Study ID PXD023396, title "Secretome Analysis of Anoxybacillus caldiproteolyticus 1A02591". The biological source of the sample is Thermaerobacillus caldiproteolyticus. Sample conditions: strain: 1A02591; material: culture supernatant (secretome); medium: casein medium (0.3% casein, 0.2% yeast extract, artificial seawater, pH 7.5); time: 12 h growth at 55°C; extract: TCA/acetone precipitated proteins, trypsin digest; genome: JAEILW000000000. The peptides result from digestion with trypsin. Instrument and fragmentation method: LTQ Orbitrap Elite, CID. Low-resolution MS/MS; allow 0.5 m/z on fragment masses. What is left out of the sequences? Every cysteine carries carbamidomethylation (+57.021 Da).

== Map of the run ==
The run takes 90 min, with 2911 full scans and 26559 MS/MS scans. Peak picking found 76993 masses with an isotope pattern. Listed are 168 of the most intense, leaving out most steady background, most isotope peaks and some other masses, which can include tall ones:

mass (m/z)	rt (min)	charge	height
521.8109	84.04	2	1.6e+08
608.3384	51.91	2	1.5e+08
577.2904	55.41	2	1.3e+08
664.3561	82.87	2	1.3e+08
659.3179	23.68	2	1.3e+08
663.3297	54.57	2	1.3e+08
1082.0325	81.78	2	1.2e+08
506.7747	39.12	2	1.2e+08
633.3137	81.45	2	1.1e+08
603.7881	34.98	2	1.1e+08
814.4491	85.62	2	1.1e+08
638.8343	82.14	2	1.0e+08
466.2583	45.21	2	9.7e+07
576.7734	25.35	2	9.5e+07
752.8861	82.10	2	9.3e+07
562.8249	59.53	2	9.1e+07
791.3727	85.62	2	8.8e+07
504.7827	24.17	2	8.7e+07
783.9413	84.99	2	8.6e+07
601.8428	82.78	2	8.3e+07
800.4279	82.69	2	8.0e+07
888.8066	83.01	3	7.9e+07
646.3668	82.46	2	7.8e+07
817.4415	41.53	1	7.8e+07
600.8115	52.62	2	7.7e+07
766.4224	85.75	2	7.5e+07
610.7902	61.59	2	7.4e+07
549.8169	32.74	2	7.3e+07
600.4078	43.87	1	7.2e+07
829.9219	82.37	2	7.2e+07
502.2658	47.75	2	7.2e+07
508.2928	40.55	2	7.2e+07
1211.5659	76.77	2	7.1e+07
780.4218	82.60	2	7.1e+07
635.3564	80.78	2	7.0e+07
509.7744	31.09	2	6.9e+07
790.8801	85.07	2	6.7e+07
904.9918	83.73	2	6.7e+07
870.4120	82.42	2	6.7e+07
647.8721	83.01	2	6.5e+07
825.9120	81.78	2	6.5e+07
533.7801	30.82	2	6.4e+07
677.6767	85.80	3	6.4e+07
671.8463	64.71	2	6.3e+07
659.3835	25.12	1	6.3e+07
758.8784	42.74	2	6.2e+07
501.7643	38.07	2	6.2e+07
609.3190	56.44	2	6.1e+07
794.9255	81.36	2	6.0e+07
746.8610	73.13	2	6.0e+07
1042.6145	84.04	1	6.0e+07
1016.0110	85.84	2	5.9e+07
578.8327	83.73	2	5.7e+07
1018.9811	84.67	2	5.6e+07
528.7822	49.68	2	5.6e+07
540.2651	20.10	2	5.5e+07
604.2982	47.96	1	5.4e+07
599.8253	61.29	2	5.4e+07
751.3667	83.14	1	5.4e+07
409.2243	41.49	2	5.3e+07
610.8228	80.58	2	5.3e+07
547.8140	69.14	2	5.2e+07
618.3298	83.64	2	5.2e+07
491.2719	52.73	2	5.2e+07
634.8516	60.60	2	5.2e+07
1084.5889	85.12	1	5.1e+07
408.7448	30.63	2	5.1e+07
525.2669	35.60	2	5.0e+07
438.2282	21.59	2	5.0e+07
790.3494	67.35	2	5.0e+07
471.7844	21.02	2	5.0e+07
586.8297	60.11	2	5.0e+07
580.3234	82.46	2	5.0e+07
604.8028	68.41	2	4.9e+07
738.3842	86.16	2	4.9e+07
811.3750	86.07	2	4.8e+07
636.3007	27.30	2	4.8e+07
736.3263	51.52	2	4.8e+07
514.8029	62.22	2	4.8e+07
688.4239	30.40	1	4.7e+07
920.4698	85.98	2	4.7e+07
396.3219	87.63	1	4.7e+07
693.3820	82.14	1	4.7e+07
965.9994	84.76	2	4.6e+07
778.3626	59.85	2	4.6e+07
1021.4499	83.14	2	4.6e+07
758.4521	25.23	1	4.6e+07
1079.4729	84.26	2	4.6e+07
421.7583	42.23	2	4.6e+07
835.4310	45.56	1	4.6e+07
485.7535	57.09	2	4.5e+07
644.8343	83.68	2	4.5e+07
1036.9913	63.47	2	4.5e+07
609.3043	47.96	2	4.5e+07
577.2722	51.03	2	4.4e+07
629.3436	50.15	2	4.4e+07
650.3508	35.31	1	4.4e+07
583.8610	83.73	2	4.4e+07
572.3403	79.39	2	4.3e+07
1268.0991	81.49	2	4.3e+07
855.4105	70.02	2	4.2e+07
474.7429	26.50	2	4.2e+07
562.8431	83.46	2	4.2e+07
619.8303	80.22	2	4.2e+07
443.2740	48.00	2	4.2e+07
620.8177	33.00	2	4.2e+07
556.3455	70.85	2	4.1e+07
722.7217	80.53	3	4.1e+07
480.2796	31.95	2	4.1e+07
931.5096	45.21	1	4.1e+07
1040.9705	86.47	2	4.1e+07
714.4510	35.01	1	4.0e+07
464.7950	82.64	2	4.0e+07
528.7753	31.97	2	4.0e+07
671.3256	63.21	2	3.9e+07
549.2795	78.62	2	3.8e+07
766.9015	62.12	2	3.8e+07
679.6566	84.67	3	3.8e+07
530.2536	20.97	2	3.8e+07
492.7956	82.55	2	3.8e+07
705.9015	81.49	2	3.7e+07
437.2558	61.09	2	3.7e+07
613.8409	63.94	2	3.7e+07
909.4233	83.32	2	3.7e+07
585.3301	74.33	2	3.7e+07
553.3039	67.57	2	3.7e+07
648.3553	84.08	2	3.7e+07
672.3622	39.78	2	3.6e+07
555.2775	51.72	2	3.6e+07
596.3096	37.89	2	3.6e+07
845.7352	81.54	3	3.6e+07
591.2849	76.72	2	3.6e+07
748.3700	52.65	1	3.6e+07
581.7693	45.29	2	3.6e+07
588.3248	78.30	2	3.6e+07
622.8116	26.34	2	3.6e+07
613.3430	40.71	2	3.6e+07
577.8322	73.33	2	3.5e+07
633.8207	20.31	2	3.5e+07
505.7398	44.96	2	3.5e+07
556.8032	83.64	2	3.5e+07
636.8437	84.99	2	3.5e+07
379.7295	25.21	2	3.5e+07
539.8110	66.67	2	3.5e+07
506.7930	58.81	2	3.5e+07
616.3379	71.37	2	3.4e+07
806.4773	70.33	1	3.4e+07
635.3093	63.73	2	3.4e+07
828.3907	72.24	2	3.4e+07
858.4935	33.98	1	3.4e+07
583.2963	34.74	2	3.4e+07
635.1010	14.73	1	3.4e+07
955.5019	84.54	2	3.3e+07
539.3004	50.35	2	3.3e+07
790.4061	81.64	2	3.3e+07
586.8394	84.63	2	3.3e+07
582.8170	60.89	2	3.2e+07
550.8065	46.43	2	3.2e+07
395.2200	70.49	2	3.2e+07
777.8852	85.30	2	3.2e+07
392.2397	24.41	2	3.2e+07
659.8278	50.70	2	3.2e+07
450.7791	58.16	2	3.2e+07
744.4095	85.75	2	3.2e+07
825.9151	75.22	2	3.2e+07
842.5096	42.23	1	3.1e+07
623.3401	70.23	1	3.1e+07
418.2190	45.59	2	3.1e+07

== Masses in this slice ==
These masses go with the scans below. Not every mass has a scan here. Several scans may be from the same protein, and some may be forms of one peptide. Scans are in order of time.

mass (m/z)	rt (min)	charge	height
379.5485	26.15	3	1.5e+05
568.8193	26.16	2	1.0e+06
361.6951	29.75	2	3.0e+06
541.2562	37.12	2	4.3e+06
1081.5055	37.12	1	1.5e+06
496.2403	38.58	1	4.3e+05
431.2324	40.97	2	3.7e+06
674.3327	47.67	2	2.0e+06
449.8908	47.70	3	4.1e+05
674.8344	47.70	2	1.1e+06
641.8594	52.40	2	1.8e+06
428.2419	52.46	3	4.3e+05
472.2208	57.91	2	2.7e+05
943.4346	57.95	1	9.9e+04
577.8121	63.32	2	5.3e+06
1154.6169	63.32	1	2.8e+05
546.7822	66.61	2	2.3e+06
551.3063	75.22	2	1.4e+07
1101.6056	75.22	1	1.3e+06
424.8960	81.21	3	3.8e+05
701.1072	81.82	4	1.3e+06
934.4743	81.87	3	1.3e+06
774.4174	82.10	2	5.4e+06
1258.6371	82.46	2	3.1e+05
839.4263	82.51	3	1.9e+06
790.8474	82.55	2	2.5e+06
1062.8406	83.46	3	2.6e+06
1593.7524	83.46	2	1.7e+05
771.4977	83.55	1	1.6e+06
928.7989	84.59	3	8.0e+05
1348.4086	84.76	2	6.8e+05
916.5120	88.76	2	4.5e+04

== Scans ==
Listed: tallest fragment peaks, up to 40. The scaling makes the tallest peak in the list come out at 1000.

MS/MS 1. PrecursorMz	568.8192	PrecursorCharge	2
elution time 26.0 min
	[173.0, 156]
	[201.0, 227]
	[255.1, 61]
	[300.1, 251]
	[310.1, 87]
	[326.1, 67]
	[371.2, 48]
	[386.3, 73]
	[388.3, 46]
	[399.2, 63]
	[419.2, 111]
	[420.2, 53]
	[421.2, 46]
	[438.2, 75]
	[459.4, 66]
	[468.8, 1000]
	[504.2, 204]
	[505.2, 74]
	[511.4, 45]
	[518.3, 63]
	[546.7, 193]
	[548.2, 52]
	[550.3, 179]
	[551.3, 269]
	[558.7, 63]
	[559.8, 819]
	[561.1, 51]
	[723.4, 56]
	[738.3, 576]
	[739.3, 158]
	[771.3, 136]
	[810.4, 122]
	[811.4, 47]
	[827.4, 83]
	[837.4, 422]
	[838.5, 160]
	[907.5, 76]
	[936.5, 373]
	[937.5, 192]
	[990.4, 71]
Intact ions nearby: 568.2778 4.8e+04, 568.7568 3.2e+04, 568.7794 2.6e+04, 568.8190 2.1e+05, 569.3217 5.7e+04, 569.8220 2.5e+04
Candidate peptides: {"TVVVGDKQYK": "high, 99%"}
Source protein: Thioredoxin reductase (HNR31_002527, A0A7V9Z7Z9, Thermaerobacillus caldiproteolyticus)
Fragment annotation:
mz,ion
310.1,y2 +YK
438.2,y3 +Q
738.3,y6 +GDK
837.4,y7 +V
419.2,y7²⁺
936.5,y8 +V
468.8,y8²⁺
518.3,y9²⁺ +V
201.0,b2 +TV
300.1,b3 +V
399.2,b4 +V
827.4,b8
990.4,b9 +Y
548.2,y4-H2O
810.4,b8-NH3
173.0,a2
371.2,a4
559.8,precursor-H2O²⁺
739.3,y6 iso1
811.4,b8-NH3 iso1
838.5,y7 iso1
937.5,y8 iso1

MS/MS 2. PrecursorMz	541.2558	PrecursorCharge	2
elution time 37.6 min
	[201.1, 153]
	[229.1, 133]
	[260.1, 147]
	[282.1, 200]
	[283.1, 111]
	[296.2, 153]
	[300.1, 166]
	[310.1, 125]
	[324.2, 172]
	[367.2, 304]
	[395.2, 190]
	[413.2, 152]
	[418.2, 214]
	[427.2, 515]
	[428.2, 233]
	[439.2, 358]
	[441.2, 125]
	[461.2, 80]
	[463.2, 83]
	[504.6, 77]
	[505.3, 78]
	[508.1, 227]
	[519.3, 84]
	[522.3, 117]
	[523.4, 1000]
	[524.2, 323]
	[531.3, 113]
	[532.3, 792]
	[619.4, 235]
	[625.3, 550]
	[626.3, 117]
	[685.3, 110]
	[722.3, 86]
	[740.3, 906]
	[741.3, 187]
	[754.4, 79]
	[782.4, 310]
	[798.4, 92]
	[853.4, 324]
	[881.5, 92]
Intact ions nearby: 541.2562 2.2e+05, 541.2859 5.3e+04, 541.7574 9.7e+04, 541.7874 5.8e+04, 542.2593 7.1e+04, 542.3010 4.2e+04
Candidate peptides: {"EVIDGEEYK": "fairly high, 95%"}
Source protein: Thioredoxin reductase (HNR31_002527, A0A7V9Z7Z9, Thermaerobacillus caldiproteolyticus)
Fragment annotation:
mz,ion
310.1,y2 +YK
439.2,y3 +E
625.3,y5 +GE
740.3,y6 +D
853.4,y7 +I
427.2,y7²⁺
229.1,b2 +EV
722.3,y6-H2O
324.2,b3-H2O
754.4,b7-H2O
201.1,a2
532.3,precursor-H2O²⁺
626.3,y5 iso1
741.3,y6 iso1

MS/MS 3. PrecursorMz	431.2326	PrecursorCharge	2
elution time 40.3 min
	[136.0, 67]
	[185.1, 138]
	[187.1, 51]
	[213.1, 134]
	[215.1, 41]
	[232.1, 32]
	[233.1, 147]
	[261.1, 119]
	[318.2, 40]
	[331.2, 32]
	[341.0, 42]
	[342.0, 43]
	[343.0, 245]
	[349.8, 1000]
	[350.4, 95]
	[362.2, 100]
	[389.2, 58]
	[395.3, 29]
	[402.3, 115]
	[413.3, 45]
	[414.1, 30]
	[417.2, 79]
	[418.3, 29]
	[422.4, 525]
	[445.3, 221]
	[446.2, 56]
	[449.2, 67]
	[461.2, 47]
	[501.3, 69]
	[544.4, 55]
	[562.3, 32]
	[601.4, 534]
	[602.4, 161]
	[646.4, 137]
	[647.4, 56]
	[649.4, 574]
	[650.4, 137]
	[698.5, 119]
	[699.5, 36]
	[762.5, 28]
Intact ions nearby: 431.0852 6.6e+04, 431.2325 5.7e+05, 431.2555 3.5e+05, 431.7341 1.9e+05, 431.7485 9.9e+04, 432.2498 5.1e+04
Candidate peptides: {"YPGVNVGR": "high, 99%"}
Source protein: Large ribosomal subunit protein bL27 (rpmA, A0A7V9Z410, Thermaerobacillus caldiproteolyticus)
Fragment annotation:
mz,ion
232.1,y2 +GR
331.2,y3 +V
445.3,y4 +N
544.4,y5 +V
601.4,y6 +G
698.5,y7 +P
349.8,y7²⁺
261.1,b2 +YP
318.2,b3 +G
417.2,b4 +V
215.1,y2-NH3
233.1,a2
389.2,a4
422.4,precursor-H2O²⁺
418.3,b4 iso1
446.2,y4 iso1
602.4,y6 iso1
699.5,y7 iso1

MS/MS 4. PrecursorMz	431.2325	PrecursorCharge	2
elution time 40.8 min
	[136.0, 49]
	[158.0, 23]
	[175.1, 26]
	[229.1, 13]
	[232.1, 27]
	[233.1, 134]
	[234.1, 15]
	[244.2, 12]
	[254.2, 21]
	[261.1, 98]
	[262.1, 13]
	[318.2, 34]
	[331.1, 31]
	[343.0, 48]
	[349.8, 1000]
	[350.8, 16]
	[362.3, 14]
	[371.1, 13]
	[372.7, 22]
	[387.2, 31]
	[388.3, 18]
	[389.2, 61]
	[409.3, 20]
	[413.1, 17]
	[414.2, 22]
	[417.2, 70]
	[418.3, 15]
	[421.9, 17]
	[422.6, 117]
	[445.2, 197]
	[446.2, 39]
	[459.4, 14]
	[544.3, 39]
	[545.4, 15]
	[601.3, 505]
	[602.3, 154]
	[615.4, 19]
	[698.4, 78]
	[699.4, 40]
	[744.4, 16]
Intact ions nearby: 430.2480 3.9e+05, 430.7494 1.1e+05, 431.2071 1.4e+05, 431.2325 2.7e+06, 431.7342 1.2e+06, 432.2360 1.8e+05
The same precursor as scan 3. Recurring here: scan 3's b4, y2, y3, y4, y5, y6, y7 and y7²⁺.
Candidate peptides: {"YPGVNVGR": "high, 99%"}
Source protein: Large ribosomal subunit protein bL27 (rpmA, A0A7V9Z410, Thermaerobacillus caldiproteolyticus)
Fragment annotation:
mz,ion
175.1,y1 +R
232.1,y2 +G
331.1,y3 +V
445.2,y4 +N
544.3,y5 +V
601.3,y6 +G
698.4,y7 +P
349.8,y7²⁺
261.1,b2 +YP
318.2,b3 +G
417.2,b4 +V
158.0,y1-NH3
233.1,a2
389.2,a4
418.3,b4 iso1
446.2,y4 iso1
545.4,y5 iso1
602.3,y6 iso1
699.4,y7 iso1

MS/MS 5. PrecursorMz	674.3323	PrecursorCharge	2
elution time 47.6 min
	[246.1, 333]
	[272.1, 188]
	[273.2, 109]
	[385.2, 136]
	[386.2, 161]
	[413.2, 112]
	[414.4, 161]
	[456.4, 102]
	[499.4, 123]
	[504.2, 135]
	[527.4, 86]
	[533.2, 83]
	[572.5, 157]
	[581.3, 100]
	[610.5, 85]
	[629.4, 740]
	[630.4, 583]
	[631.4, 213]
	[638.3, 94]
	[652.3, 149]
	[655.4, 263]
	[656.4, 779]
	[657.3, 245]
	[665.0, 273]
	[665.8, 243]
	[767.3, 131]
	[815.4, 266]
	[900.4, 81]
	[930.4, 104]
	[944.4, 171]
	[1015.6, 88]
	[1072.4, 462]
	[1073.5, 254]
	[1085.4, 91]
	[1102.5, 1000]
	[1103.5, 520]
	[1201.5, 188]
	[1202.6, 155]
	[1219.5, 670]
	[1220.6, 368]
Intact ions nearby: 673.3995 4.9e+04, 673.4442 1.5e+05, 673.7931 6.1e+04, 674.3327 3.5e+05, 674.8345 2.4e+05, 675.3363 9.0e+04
Candidate peptides: {"KFGAEYAYGDVK": "high, 99%"}
Source protein: Thioredoxin reductase (HNR31_002527, A0A7V9Z7Z9, Thermaerobacillus caldiproteolyticus)
Fragment annotation:
mz,ion
246.1,y2 +VK
581.3,y5 +YGD
652.3,y6 +A
815.4,y7 +Y
944.4,y8 +E
1015.6,y9 +A
1072.4,y10 +G
1219.5,y11 +F
610.5,y11²⁺
533.2,b5
767.3,b7 +YA
930.4,b8 +Y
1102.5,b10 +GD
1201.5,b11 +V
499.4,y9-H2O²⁺
386.2,b4-H2O
1085.4,b10-NH3
1073.5,y10 iso1
1103.5,b10 iso1
1202.6,b11 iso1
1220.6,y11 iso1

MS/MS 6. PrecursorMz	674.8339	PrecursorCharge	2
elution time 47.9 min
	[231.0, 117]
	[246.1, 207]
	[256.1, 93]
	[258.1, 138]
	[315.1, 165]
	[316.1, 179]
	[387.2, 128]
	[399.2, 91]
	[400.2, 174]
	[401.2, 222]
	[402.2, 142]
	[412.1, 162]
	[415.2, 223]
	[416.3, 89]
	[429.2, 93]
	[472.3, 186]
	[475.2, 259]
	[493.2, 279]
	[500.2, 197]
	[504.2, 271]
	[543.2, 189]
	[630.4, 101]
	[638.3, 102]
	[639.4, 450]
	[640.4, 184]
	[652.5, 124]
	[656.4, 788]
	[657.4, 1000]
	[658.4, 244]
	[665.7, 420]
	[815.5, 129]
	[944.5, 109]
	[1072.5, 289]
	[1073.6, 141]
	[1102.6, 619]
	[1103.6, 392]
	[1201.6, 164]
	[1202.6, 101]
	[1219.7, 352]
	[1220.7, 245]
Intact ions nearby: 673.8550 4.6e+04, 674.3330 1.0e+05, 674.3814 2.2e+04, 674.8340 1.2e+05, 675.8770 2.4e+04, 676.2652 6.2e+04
Candidate peptides: {"KFGAEYAYGDVK as its M+1 isotope": "high, 99%"}
Source protein: Thioredoxin reductase (HNR31_002527, A0A7V9Z7Z9, Thermaerobacillus caldiproteolyticus)
Fragment annotation:
mz,ion
246.1,y2 +VK
652.5,y6
815.5,y7 +Y
944.5,y8 +E
1072.5,y10 +GA
1219.7,y11 +F
1102.6,b10
1201.6,b11 +V
401.2,y4-NH3
316.1,b3-NH3
387.2,b4-NH3
665.7,precursor-H2O²⁺
1073.6,y10 iso1
1103.6,b10 iso1
1220.7,y11 iso1

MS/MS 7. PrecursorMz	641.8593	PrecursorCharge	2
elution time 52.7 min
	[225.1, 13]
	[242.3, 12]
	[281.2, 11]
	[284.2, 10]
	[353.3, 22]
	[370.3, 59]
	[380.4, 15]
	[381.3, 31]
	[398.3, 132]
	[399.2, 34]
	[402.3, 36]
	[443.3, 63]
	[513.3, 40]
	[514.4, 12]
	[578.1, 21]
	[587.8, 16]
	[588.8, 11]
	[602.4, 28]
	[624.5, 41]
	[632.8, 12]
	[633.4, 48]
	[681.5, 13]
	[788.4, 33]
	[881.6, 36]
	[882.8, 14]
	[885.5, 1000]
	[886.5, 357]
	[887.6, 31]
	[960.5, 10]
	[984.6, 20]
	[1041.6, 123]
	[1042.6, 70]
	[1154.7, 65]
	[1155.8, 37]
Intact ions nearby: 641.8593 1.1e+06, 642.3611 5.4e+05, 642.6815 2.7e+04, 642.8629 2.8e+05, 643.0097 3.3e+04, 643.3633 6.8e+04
Candidate peptides: {"KLGVPGEAELGGR": "high, 99%"}
Source protein: Thioredoxin reductase (HNR31_002527, A0A7V9Z7Z9, Thermaerobacillus caldiproteolyticus)
Fragment annotation:
mz,ion
402.3,y4
602.4,y6 +AE
788.4,y8 +GE
885.5,y9 +P
443.3,y9²⁺
984.6,y10 +V
1041.6,y11 +G
1154.7,y12 +L
578.1,y12²⁺
398.3,b4
681.5,b7 +PGE
881.6,b9 +AE
513.3,y5-H2O
281.2,b3-H2O
380.4,b4-H2O
381.3,b4-NH3
370.3,a4
399.2,b4 iso1
886.5,y9 iso1
1042.6,y11 iso1
1155.8,y12 iso1

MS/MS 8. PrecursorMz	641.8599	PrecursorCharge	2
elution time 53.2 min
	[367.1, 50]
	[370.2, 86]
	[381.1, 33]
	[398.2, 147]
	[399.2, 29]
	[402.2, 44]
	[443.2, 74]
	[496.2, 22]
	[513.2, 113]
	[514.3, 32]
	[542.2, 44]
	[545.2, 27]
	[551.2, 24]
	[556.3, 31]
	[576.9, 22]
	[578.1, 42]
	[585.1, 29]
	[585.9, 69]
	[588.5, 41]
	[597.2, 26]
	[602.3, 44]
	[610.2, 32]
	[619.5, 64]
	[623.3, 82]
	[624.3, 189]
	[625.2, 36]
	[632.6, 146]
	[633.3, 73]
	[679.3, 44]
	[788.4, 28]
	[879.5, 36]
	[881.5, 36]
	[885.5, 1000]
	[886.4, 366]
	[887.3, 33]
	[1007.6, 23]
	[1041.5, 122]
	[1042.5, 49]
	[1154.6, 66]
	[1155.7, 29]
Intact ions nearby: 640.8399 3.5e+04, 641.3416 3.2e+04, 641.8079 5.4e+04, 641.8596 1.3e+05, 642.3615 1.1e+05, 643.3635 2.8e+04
Same precursor as scan 7. The peaks in common include scan 7's b9, y4, y6, y8, y9, y9²⁺, y11 and y12.
Candidate peptides: {"KLGVPGEAELGGR": "high, 99%"}
Source protein: Thioredoxin reductase (HNR31_002527, A0A7V9Z7Z9, Thermaerobacillus caldiproteolyticus)
Fragment annotation:
mz,ion
402.2,y4
602.3,y6 +AE
788.4,y8 +GE
885.5,y9 +P
443.2,y9²⁺
1041.5,y11 +GV
1154.6,y12 +L
398.2,b4
881.5,b9
381.1,b4-NH3
370.2,a4
632.6,precursor-H2O²⁺
399.2,b4 iso1
886.4,y9 iso1
1042.5,y11 iso1
1155.7,y12 iso1

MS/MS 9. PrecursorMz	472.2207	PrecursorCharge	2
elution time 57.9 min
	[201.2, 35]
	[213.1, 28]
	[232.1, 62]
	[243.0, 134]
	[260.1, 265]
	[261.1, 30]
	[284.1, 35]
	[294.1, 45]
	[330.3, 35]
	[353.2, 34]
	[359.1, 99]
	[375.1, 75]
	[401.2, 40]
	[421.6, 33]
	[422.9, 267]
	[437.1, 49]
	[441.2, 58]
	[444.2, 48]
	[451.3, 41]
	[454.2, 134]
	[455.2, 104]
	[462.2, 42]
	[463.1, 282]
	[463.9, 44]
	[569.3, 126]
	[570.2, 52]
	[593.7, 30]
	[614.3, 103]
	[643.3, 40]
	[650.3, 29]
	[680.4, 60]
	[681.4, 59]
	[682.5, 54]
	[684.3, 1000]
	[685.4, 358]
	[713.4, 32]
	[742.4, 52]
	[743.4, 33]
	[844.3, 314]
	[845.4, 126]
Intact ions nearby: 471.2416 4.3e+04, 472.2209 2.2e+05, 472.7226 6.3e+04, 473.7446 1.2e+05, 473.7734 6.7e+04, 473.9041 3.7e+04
Candidate peptides: {"VCDGAFFK": "high, 99%"}
Source protein: Thioredoxin reductase (HNR31_002527, A0A7V9Z7Z9, Thermaerobacillus caldiproteolyticus)
Fragment annotation:
mz,ion
294.1,y2 +FK
441.2,y3 +F
569.3,y5 +GA
684.3,y6 +D
844.3,y7 +C
422.9,y7²⁺
260.1,b2 +VC
375.1,b3 +D
650.3,b6 +GAF
232.1,a2
463.1,precursor-H2O²⁺
570.2,y5 iso1
685.4,y6 iso1
845.4,y7 iso1

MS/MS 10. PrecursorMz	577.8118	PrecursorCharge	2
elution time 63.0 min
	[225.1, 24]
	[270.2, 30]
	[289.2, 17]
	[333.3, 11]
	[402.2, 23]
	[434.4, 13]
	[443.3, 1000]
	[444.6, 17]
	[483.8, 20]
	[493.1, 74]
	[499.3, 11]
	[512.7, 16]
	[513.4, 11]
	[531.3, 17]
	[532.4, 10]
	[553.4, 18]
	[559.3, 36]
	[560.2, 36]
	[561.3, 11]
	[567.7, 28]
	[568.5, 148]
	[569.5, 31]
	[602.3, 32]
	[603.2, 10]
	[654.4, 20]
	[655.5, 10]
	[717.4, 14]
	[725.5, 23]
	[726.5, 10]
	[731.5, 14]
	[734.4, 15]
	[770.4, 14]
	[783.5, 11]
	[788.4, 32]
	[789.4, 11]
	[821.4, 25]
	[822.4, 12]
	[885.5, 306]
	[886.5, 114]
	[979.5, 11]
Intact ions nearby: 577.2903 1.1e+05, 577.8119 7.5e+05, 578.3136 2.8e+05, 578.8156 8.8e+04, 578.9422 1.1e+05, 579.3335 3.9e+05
Relative to scan 7, the neutral mass is about 128.10 Da lighter. Recurring here: that scan's y4, y6, y8, y9 and y9²⁺. Shifted by that mass: scan 7's b4 to 270.2 (b3 here).
Candidate peptides: {"LGVPGEAELGGR": "high, 99%"}
Source protein: Thioredoxin reductase (HNR31_002527, A0A7V9Z7Z9, Thermaerobacillus caldiproteolyticus)
Fragment annotation:
mz,ion
289.2,y3 +GGR
402.2,y4 +L
531.3,y5 +E
602.3,y6 +A
788.4,y8 +GE
885.5,y9 +P
443.3,y9²⁺
270.2,b3 +LGV
483.8,y10-H2O²⁺
568.5,precursor-H2O²⁺
603.2,y6 iso1
789.4,y8 iso1
886.5,y9 iso1

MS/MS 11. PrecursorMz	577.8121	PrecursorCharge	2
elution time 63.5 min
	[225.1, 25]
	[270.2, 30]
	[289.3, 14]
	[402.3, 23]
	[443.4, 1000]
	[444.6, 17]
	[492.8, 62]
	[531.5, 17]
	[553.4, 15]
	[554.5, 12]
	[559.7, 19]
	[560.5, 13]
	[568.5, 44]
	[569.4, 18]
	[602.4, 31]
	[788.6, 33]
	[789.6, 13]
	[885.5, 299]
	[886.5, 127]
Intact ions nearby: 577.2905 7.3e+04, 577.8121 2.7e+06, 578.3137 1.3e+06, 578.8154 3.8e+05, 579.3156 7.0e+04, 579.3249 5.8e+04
The same precursor as scan 10. Recurring here: scan 10's b3, y3, y4, y6, y8, y9 and y9²⁺.
Candidate peptides: {"LGVPGEAELGGR": "high, 99%"}
Source protein: Thioredoxin reductase (HNR31_002527, A0A7V9Z7Z9, Thermaerobacillus caldiproteolyticus)
Fragment annotation:
mz,ion
289.3,y3 +GGR
402.3,y4 +L
602.4,y6 +AE
788.6,y8 +GE
885.5,y9 +P
443.4,y9²⁺
492.8,y10²⁺ +V
270.2,b3 +LGV
553.4,b6 +PGE
789.6,y8 iso1
886.5,y9 iso1

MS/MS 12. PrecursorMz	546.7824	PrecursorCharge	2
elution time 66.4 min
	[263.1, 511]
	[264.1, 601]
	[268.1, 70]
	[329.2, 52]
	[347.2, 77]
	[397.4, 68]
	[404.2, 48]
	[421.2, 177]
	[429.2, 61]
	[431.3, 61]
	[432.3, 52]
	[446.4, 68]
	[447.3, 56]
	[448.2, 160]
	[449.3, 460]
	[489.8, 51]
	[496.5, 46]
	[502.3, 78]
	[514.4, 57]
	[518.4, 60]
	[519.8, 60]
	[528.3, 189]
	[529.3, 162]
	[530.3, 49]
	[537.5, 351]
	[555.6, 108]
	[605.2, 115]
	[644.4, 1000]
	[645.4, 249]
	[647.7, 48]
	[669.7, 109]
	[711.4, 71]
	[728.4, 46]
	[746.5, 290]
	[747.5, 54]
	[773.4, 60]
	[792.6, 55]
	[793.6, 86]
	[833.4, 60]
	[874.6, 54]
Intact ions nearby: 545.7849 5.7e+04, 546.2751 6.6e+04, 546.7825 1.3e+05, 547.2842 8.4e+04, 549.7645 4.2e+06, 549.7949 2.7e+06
Candidate peptides: {"VSVYPVTQEA": "fairly high, 90%"}
Source protein: Large ribosomal subunit protein bL27 (rpmA, A0A7V9Z410, Thermaerobacillus caldiproteolyticus)
Fragment annotation:
mz,ion
347.2,y3 +QEA
448.2,y4 +T
644.4,y6 +PV
449.3,b4
645.4,b6 +PV
746.5,b7 +T
874.6,b8 +Q
329.2,y3-H2O
268.1,b3-H2O
528.3,b5-H2O
728.4,b7-H2O
421.2,a4
518.4,a5
537.5,precursor-H2O²⁺
747.5,b7 iso1

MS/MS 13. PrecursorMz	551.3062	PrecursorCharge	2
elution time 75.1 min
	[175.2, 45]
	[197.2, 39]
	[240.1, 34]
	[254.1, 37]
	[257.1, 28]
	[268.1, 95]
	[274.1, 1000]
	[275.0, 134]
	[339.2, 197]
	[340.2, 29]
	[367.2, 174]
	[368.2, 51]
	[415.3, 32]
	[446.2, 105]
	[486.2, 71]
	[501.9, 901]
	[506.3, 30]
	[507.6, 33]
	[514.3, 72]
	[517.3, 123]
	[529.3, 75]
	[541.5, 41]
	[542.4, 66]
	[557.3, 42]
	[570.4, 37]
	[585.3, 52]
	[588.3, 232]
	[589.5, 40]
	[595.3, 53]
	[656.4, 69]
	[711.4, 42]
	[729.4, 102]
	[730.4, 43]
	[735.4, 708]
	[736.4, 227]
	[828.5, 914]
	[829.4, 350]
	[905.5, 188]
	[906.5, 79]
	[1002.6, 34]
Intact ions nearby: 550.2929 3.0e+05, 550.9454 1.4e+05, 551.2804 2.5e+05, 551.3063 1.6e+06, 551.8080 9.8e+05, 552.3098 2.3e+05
Candidate peptides: {"VPGIFAAGDVR": "high, 99%"}
Source protein: Thioredoxin reductase (HNR31_002527, A0A7V9Z7Z9, Thermaerobacillus caldiproteolyticus)
Fragment annotation:
mz,ion
175.2,y1 +R
274.1,y2 +V
446.2,y4 +GD
517.3,y5 +A
588.3,y6 +A
735.4,y7 +F
905.5,y9 +GI
1002.6,y10 +P
501.9,y10²⁺
197.2,b2 +VP
254.1,b3 +G
367.2,b4 +I
514.3,b5 +F
585.3,b6 +A
656.4,b7 +A
828.5,b9 +GD
257.1,y2-NH3
570.4,y6-H2O
339.2,a4
486.2,a5
557.3,a6
542.4,precursor-H2O²⁺
736.4,y7 iso1
829.4,b9 iso1
906.5,y9 iso1

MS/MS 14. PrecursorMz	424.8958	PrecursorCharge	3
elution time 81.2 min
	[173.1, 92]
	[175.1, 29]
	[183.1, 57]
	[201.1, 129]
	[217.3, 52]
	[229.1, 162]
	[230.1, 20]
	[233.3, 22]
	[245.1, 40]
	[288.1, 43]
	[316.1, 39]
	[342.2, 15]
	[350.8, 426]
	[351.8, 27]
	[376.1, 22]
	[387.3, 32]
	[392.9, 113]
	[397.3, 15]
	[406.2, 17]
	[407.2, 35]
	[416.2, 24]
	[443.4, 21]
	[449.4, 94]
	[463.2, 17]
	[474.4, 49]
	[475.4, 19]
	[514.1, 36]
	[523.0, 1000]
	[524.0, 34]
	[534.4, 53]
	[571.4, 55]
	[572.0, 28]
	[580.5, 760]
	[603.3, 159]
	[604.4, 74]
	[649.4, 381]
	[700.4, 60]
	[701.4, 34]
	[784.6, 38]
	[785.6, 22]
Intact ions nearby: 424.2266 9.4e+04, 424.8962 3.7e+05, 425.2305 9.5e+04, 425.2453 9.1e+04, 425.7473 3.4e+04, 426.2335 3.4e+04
Candidate peptides: {"IDFIWNHTVK": "medium, 80%"}
Source protein: Thioredoxin reductase (HNR31_002527, A0A7V9Z7Z9, Thermaerobacillus caldiproteolyticus), if the peptide is right
Fragment annotation:
mz,ion
784.6,y6
392.9,y6²⁺
449.4,y7²⁺ +I
523.0,y8²⁺ +F
580.5,y9²⁺ +D
229.1,b2 +ID
376.1,b3 +F
201.1,a2
785.6,y6 iso1

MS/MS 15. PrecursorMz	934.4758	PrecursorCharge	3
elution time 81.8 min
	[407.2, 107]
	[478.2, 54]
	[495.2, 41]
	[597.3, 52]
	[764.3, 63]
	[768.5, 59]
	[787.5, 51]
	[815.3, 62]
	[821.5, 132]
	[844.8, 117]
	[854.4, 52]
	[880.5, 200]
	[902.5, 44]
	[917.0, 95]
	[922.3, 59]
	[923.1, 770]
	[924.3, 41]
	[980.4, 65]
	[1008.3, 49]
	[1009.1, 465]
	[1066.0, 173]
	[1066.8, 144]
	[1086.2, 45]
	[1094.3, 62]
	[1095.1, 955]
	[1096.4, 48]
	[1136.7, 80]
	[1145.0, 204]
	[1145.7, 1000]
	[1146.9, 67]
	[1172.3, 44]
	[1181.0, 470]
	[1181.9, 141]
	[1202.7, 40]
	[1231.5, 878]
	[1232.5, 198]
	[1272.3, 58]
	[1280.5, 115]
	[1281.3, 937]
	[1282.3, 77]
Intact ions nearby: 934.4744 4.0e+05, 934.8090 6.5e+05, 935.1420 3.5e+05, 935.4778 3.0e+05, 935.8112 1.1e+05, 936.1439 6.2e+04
Candidate peptides: {"QIVTATGDGSIAAQSAQHYVEELKER": "fairly high, 90%"}
Source protein: Thioredoxin reductase (HNR31_002527, A0A7V9Z7Z9, Thermaerobacillus caldiproteolyticus)
Fragment annotation:
mz,ion
902.5,y7
1202.7,y9 +HY
844.8,y14²⁺
980.4,y17²⁺ +SIA
1066.0,y19²⁺ +DG
1145.0,y21²⁺ +TG
1181.0,y22²⁺ +A
787.5,y22³⁺
1231.5,y23²⁺ +T
821.5,y23³⁺
1280.5,y24²⁺ +V
854.4,y24³⁺
495.2,b5-H2O
597.3,b6-NH3
768.5,b8-H2O

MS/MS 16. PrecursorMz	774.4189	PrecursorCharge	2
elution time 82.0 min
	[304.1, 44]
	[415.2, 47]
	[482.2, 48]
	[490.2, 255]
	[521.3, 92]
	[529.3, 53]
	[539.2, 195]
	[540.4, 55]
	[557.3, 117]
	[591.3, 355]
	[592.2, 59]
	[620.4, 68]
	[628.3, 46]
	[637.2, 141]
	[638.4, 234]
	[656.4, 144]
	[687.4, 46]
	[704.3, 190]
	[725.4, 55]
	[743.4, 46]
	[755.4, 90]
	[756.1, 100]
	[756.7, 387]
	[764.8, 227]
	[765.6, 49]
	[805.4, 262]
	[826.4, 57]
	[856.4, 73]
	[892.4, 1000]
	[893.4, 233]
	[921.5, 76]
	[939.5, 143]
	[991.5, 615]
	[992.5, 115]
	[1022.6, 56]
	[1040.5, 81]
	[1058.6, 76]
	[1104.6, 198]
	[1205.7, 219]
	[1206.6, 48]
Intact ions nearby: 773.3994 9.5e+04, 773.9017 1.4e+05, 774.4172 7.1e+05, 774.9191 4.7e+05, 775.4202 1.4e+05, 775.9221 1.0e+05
Candidate peptides: {"VGSVTLVSTITGEER": "high, 99%"}
Source protein: Thioredoxin reductase (HNR31_002527, A0A7V9Z7Z9, Thermaerobacillus caldiproteolyticus)
Fragment annotation:
mz,ion
304.1,y2 +ER
490.2,y4 +GE
591.3,y5 +T
704.3,y6 +I
805.4,y7 +T
892.4,y8 +S
991.5,y9 +V
1104.6,y10 +L
1205.7,y11 +T
557.3,b6
656.4,b7 +V
743.4,b8 +S
1058.6,b11 +TIT
415.2,y3-H2O
539.2,b6-H2O
638.4,b7-H2O
725.4,b8-H2O
826.4,b9-H2O
939.5,b10-H2O
529.3,a6
628.3,a7
540.4,b6-H2O iso1
592.2,y5 iso1
893.4,y8 iso1
992.5,y9 iso1
1206.6,y11 iso1

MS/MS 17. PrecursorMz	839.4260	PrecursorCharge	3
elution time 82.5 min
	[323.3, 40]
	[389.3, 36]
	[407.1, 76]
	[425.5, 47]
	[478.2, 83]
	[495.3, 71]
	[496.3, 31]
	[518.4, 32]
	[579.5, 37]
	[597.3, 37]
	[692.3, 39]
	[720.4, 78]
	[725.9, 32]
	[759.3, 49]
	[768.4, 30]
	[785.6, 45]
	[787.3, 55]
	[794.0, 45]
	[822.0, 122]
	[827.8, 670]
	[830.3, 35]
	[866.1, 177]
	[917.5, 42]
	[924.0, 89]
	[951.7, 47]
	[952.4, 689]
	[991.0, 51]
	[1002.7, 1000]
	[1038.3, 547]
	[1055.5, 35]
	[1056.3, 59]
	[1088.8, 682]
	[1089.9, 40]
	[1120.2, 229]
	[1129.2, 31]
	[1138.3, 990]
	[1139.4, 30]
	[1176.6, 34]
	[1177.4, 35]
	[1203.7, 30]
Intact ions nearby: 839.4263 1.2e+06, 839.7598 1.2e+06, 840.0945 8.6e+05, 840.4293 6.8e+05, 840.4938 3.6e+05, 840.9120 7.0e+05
Compared with scan 15, the neutral mass is about 285.15 Da lighter. Moved by the same mass, divided by the ion's charge: that scan's y9 to 917.5 (y7 here), y21²⁺ to 1002.7 (y19²⁺ here), y22²⁺ to 1038.3 (y20²⁺ here), y23²⁺ to 1088.8 (y21²⁺ here), y24²⁺ to 1138.3 (y22²⁺ here).
Candidate peptides: {"QIVTATGDGSIAAQSAQHYVEELK": "high, 99%"}
Source protein: Thioredoxin reductase (HNR31_002527, A0A7V9Z7Z9, Thermaerobacillus caldiproteolyticus)
Fragment annotation:
mz,ion
389.3,y3 +ELK
518.4,y4 +E
917.5,y7 +HYV
1203.7,y10 +SAQ
794.0,y14²⁺
866.1,y16²⁺ +GS
952.4,y18²⁺ +GD
1002.7,y19²⁺ +T
1038.3,y20²⁺ +A
1088.8,y21²⁺ +T
1138.3,y22²⁺ +V
323.3,b3-H2O
495.3,b5-H2O
597.3,b6-NH3
768.4,b8-H2O
991.0,b20-H2O²⁺
1120.2,b22-H2O²⁺

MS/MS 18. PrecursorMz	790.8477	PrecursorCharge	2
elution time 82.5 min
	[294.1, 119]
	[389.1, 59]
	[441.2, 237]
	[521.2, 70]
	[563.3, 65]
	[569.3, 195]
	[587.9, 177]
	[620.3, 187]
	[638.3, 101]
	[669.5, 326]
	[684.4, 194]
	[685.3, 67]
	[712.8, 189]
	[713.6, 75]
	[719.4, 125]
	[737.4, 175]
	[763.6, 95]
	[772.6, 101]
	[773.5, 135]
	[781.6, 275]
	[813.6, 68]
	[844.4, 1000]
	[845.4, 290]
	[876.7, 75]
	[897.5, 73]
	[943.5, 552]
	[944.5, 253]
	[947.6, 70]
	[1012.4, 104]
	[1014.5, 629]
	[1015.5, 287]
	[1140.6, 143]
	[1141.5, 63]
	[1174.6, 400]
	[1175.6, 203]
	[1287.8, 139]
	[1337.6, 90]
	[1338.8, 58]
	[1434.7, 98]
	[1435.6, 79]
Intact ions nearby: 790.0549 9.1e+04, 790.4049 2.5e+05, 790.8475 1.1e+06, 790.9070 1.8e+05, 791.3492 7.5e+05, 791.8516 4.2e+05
Relative to scan 9, this peptide measures about 637.25 Da heavier. Shared peaks include that scan's y2, y3, y5, y6 and y7. Moved by the same mass: scan 9's b2 to 897.5 (b8 here), b3 to 1012.4 (b9 here).
Candidate peptides: {"GVSYCAVCDGAFFK": "high, 99%"}
Source protein: Thioredoxin reductase (HNR31_002527, A0A7V9Z7Z9, Thermaerobacillus caldiproteolyticus)
Fragment annotation:
mz,ion
294.1,y2 +FK
441.2,y3 +F
569.3,y5 +GA
684.4,y6 +D
844.4,y7 +C
943.5,y8 +V
1014.5,y9 +A
1174.6,y10 +C
587.9,y10²⁺
1337.6,y11 +Y
669.5,y11²⁺
712.8,y12²⁺ +S
638.3,b6
737.4,b7 +V
897.5,b8 +C
1012.4,b9 +D
1140.6,b11 +GA
1434.7,b13 +FF
389.1,b4-H2O
620.3,b6-H2O
719.4,b7-H2O
685.3,y6 iso1
845.4,y7 iso1
944.5,y8 iso1
1015.5,y9 iso1
1141.5,b11 iso1
1175.6,y10 iso1
1338.8,y11 iso1
1435.6,b13 iso1

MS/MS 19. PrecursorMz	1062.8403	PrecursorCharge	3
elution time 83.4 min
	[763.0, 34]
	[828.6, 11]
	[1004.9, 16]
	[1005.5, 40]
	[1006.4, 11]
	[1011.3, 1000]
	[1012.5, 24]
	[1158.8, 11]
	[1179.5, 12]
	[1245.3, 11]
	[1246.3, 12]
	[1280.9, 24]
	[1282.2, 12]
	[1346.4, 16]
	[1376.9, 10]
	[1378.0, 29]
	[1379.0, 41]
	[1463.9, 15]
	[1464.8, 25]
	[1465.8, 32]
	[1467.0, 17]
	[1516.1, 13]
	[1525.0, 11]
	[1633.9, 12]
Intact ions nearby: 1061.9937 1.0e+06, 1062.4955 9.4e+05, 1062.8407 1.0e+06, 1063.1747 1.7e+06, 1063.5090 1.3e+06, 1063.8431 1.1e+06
Candidate peptides: {"GVPGGQMANTEDVENYPGYEHILGPELATK": "fairly high, 90%"}
Source protein: Thioredoxin reductase (HNR31_002527, A0A7V9Z7Z9, Thermaerobacillus caldiproteolyticus)
Fragment annotation:
mz,ion
763.0,y14²⁺
1280.9,y23²⁺
1378.0,b26²⁺

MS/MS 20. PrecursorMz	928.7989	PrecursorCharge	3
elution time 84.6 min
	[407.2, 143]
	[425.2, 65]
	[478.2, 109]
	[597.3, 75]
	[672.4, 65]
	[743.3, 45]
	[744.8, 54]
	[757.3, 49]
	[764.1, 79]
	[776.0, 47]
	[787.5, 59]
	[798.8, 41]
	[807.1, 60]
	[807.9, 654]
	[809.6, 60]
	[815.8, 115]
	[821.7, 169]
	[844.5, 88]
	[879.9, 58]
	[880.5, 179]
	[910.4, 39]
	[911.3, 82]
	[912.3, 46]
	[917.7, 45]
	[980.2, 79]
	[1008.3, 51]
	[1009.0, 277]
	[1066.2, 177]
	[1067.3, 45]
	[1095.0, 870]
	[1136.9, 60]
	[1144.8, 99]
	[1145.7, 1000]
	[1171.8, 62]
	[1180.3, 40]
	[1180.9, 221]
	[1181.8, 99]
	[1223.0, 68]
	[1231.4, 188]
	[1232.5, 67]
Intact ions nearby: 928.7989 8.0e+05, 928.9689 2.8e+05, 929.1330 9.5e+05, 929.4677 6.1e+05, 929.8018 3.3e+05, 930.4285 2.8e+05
Against scan 15, the neutral mass is about 17.03 Da lighter. Shared peaks include scan 15's y14²⁺, y17²⁺, y19²⁺, y21²⁺, y22²⁺, y22³⁺ and y23²⁺.
Candidate peptides: {"[-17.0265]-QIVTATGDGSIAAQSAQHYVEELKER": "fairly high, 90%"}
Source protein: Thioredoxin reductase (HNR31_002527, A0A7V9Z7Z9, Thermaerobacillus caldiproteolyticus)
Fragment annotation:
mz,ion
844.5,y14²⁺
879.9,y15²⁺ +A
980.2,y17²⁺ +SI
1066.2,y19²⁺ +DG
1144.8,y21²⁺ +TG
1180.9,y22²⁺ +A
787.5,y22³⁺
1231.4,y23²⁺ +T
425.2,b4
597.3,b6 +AT
407.2,b4-H2O
478.2,b5-H2O

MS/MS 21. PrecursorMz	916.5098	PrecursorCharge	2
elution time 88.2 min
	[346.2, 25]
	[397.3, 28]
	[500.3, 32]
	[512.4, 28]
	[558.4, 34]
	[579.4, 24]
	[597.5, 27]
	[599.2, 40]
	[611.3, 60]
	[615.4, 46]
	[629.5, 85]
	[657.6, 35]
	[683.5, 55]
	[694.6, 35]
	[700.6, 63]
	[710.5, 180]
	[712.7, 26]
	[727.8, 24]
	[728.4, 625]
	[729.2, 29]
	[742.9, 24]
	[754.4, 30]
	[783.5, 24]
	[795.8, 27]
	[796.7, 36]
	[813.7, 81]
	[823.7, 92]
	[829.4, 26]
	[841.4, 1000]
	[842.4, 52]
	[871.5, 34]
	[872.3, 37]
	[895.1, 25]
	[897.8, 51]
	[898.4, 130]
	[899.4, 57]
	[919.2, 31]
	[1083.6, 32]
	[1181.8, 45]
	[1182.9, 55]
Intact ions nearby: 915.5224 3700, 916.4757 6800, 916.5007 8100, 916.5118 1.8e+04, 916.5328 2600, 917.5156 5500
Candidate peptides: no confident match

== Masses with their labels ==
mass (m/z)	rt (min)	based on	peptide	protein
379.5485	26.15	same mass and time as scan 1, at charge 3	TVVVGDKQYK	Thioredoxin reductase (A0A7V9Z7Z9)
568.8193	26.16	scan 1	TVVVGDKQYK	Thioredoxin reductase (A0A7V9Z7Z9)
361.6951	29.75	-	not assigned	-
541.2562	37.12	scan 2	EVIDGEEYK	Thioredoxin reductase (A0A7V9Z7Z9)
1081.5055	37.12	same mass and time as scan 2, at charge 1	EVIDGEEYK	Thioredoxin reductase (A0A7V9Z7Z9)
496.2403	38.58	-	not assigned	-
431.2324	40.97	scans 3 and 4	YPGVNVGR	rpmA
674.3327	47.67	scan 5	KFGAEYAYGDVK	Thioredoxin reductase (A0A7V9Z7Z9)
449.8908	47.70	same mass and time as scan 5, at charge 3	KFGAEYAYGDVK	Thioredoxin reductase (A0A7V9Z7Z9)
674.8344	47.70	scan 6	KFGAEYAYGDVK as its M+1 isotope	Thioredoxin reductase (A0A7V9Z7Z9)
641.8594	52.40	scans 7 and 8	KLGVPGEAELGGR	Thioredoxin reductase (A0A7V9Z7Z9)
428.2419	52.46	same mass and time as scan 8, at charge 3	KLGVPGEAELGGR	Thioredoxin reductase (A0A7V9Z7Z9)
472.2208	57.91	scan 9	VCDGAFFK	Thioredoxin reductase (A0A7V9Z7Z9)
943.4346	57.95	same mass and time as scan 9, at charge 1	VCDGAFFK	Thioredoxin reductase (A0A7V9Z7Z9)
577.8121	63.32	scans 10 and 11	LGVPGEAELGGR	Thioredoxin reductase (A0A7V9Z7Z9)
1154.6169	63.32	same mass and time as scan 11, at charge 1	LGVPGEAELGGR	Thioredoxin reductase (A0A7V9Z7Z9)
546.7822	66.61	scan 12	VSVYPVTQEA	rpmA
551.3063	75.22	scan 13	VPGIFAAGDVR	Thioredoxin reductase (A0A7V9Z7Z9)
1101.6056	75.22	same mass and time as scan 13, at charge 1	VPGIFAAGDVR	Thioredoxin reductase (A0A7V9Z7Z9)
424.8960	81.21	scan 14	IDFIWNHTVK (uncertain)	Thioredoxin reductase (A0A7V9Z7Z9), if the peptide is right
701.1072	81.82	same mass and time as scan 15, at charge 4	QIVTATGDGSIAAQSAQHYVEELKER	Thioredoxin reductase (A0A7V9Z7Z9)
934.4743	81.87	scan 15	QIVTATGDGSIAAQSAQHYVEELKER	Thioredoxin reductase (A0A7V9Z7Z9)
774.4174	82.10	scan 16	VGSVTLVSTITGEER	Thioredoxin reductase (A0A7V9Z7Z9)
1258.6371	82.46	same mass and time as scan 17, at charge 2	QIVTATGDGSIAAQSAQHYVEELK	Thioredoxin reductase (A0A7V9Z7Z9)
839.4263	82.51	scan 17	QIVTATGDGSIAAQSAQHYVEELK	Thioredoxin reductase (A0A7V9Z7Z9)
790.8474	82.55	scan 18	GVSYCAVCDGAFFK	Thioredoxin reductase (A0A7V9Z7Z9)
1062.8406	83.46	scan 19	GVPGGQMANTEDVENYPGYEHILGPELATK	Thioredoxin reductase (A0A7V9Z7Z9)
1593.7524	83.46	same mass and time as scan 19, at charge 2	GVPGGQMANTEDVENYPGYEHILGPELATK	Thioredoxin reductase (A0A7V9Z7Z9)
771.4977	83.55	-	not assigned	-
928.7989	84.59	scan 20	[-17.0265]-QIVTATGDGSIAAQSAQHYVEELKER	Thioredoxin reductase (A0A7V9Z7Z9)
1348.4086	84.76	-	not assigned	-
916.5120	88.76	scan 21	not assigned	-

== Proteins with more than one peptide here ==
- Scans 1, 2, 5, 6, 7, 8, 9, 10, 11, 13, 15, 16, 17, 18, 19 and 20: 12 peptides of Thioredoxin reductase (HNR31_002527, A0A7V9Z7Z9, Thermaerobacillus caldiproteolyticus). These scans cover residues 38-67, 74-104, 118-144, 214-228, 270-280 and 286-311 of its 315 residues. Scan 14 may belong here too.
- Scans 3, 4 and 12: 2 peptides of Large ribosomal subunit protein bL27 (rpmA, A0A7V9Z410, Thermaerobacillus caldiproteolyticus). These scans cover residues 54-61 and 87-96 of its 96 residues.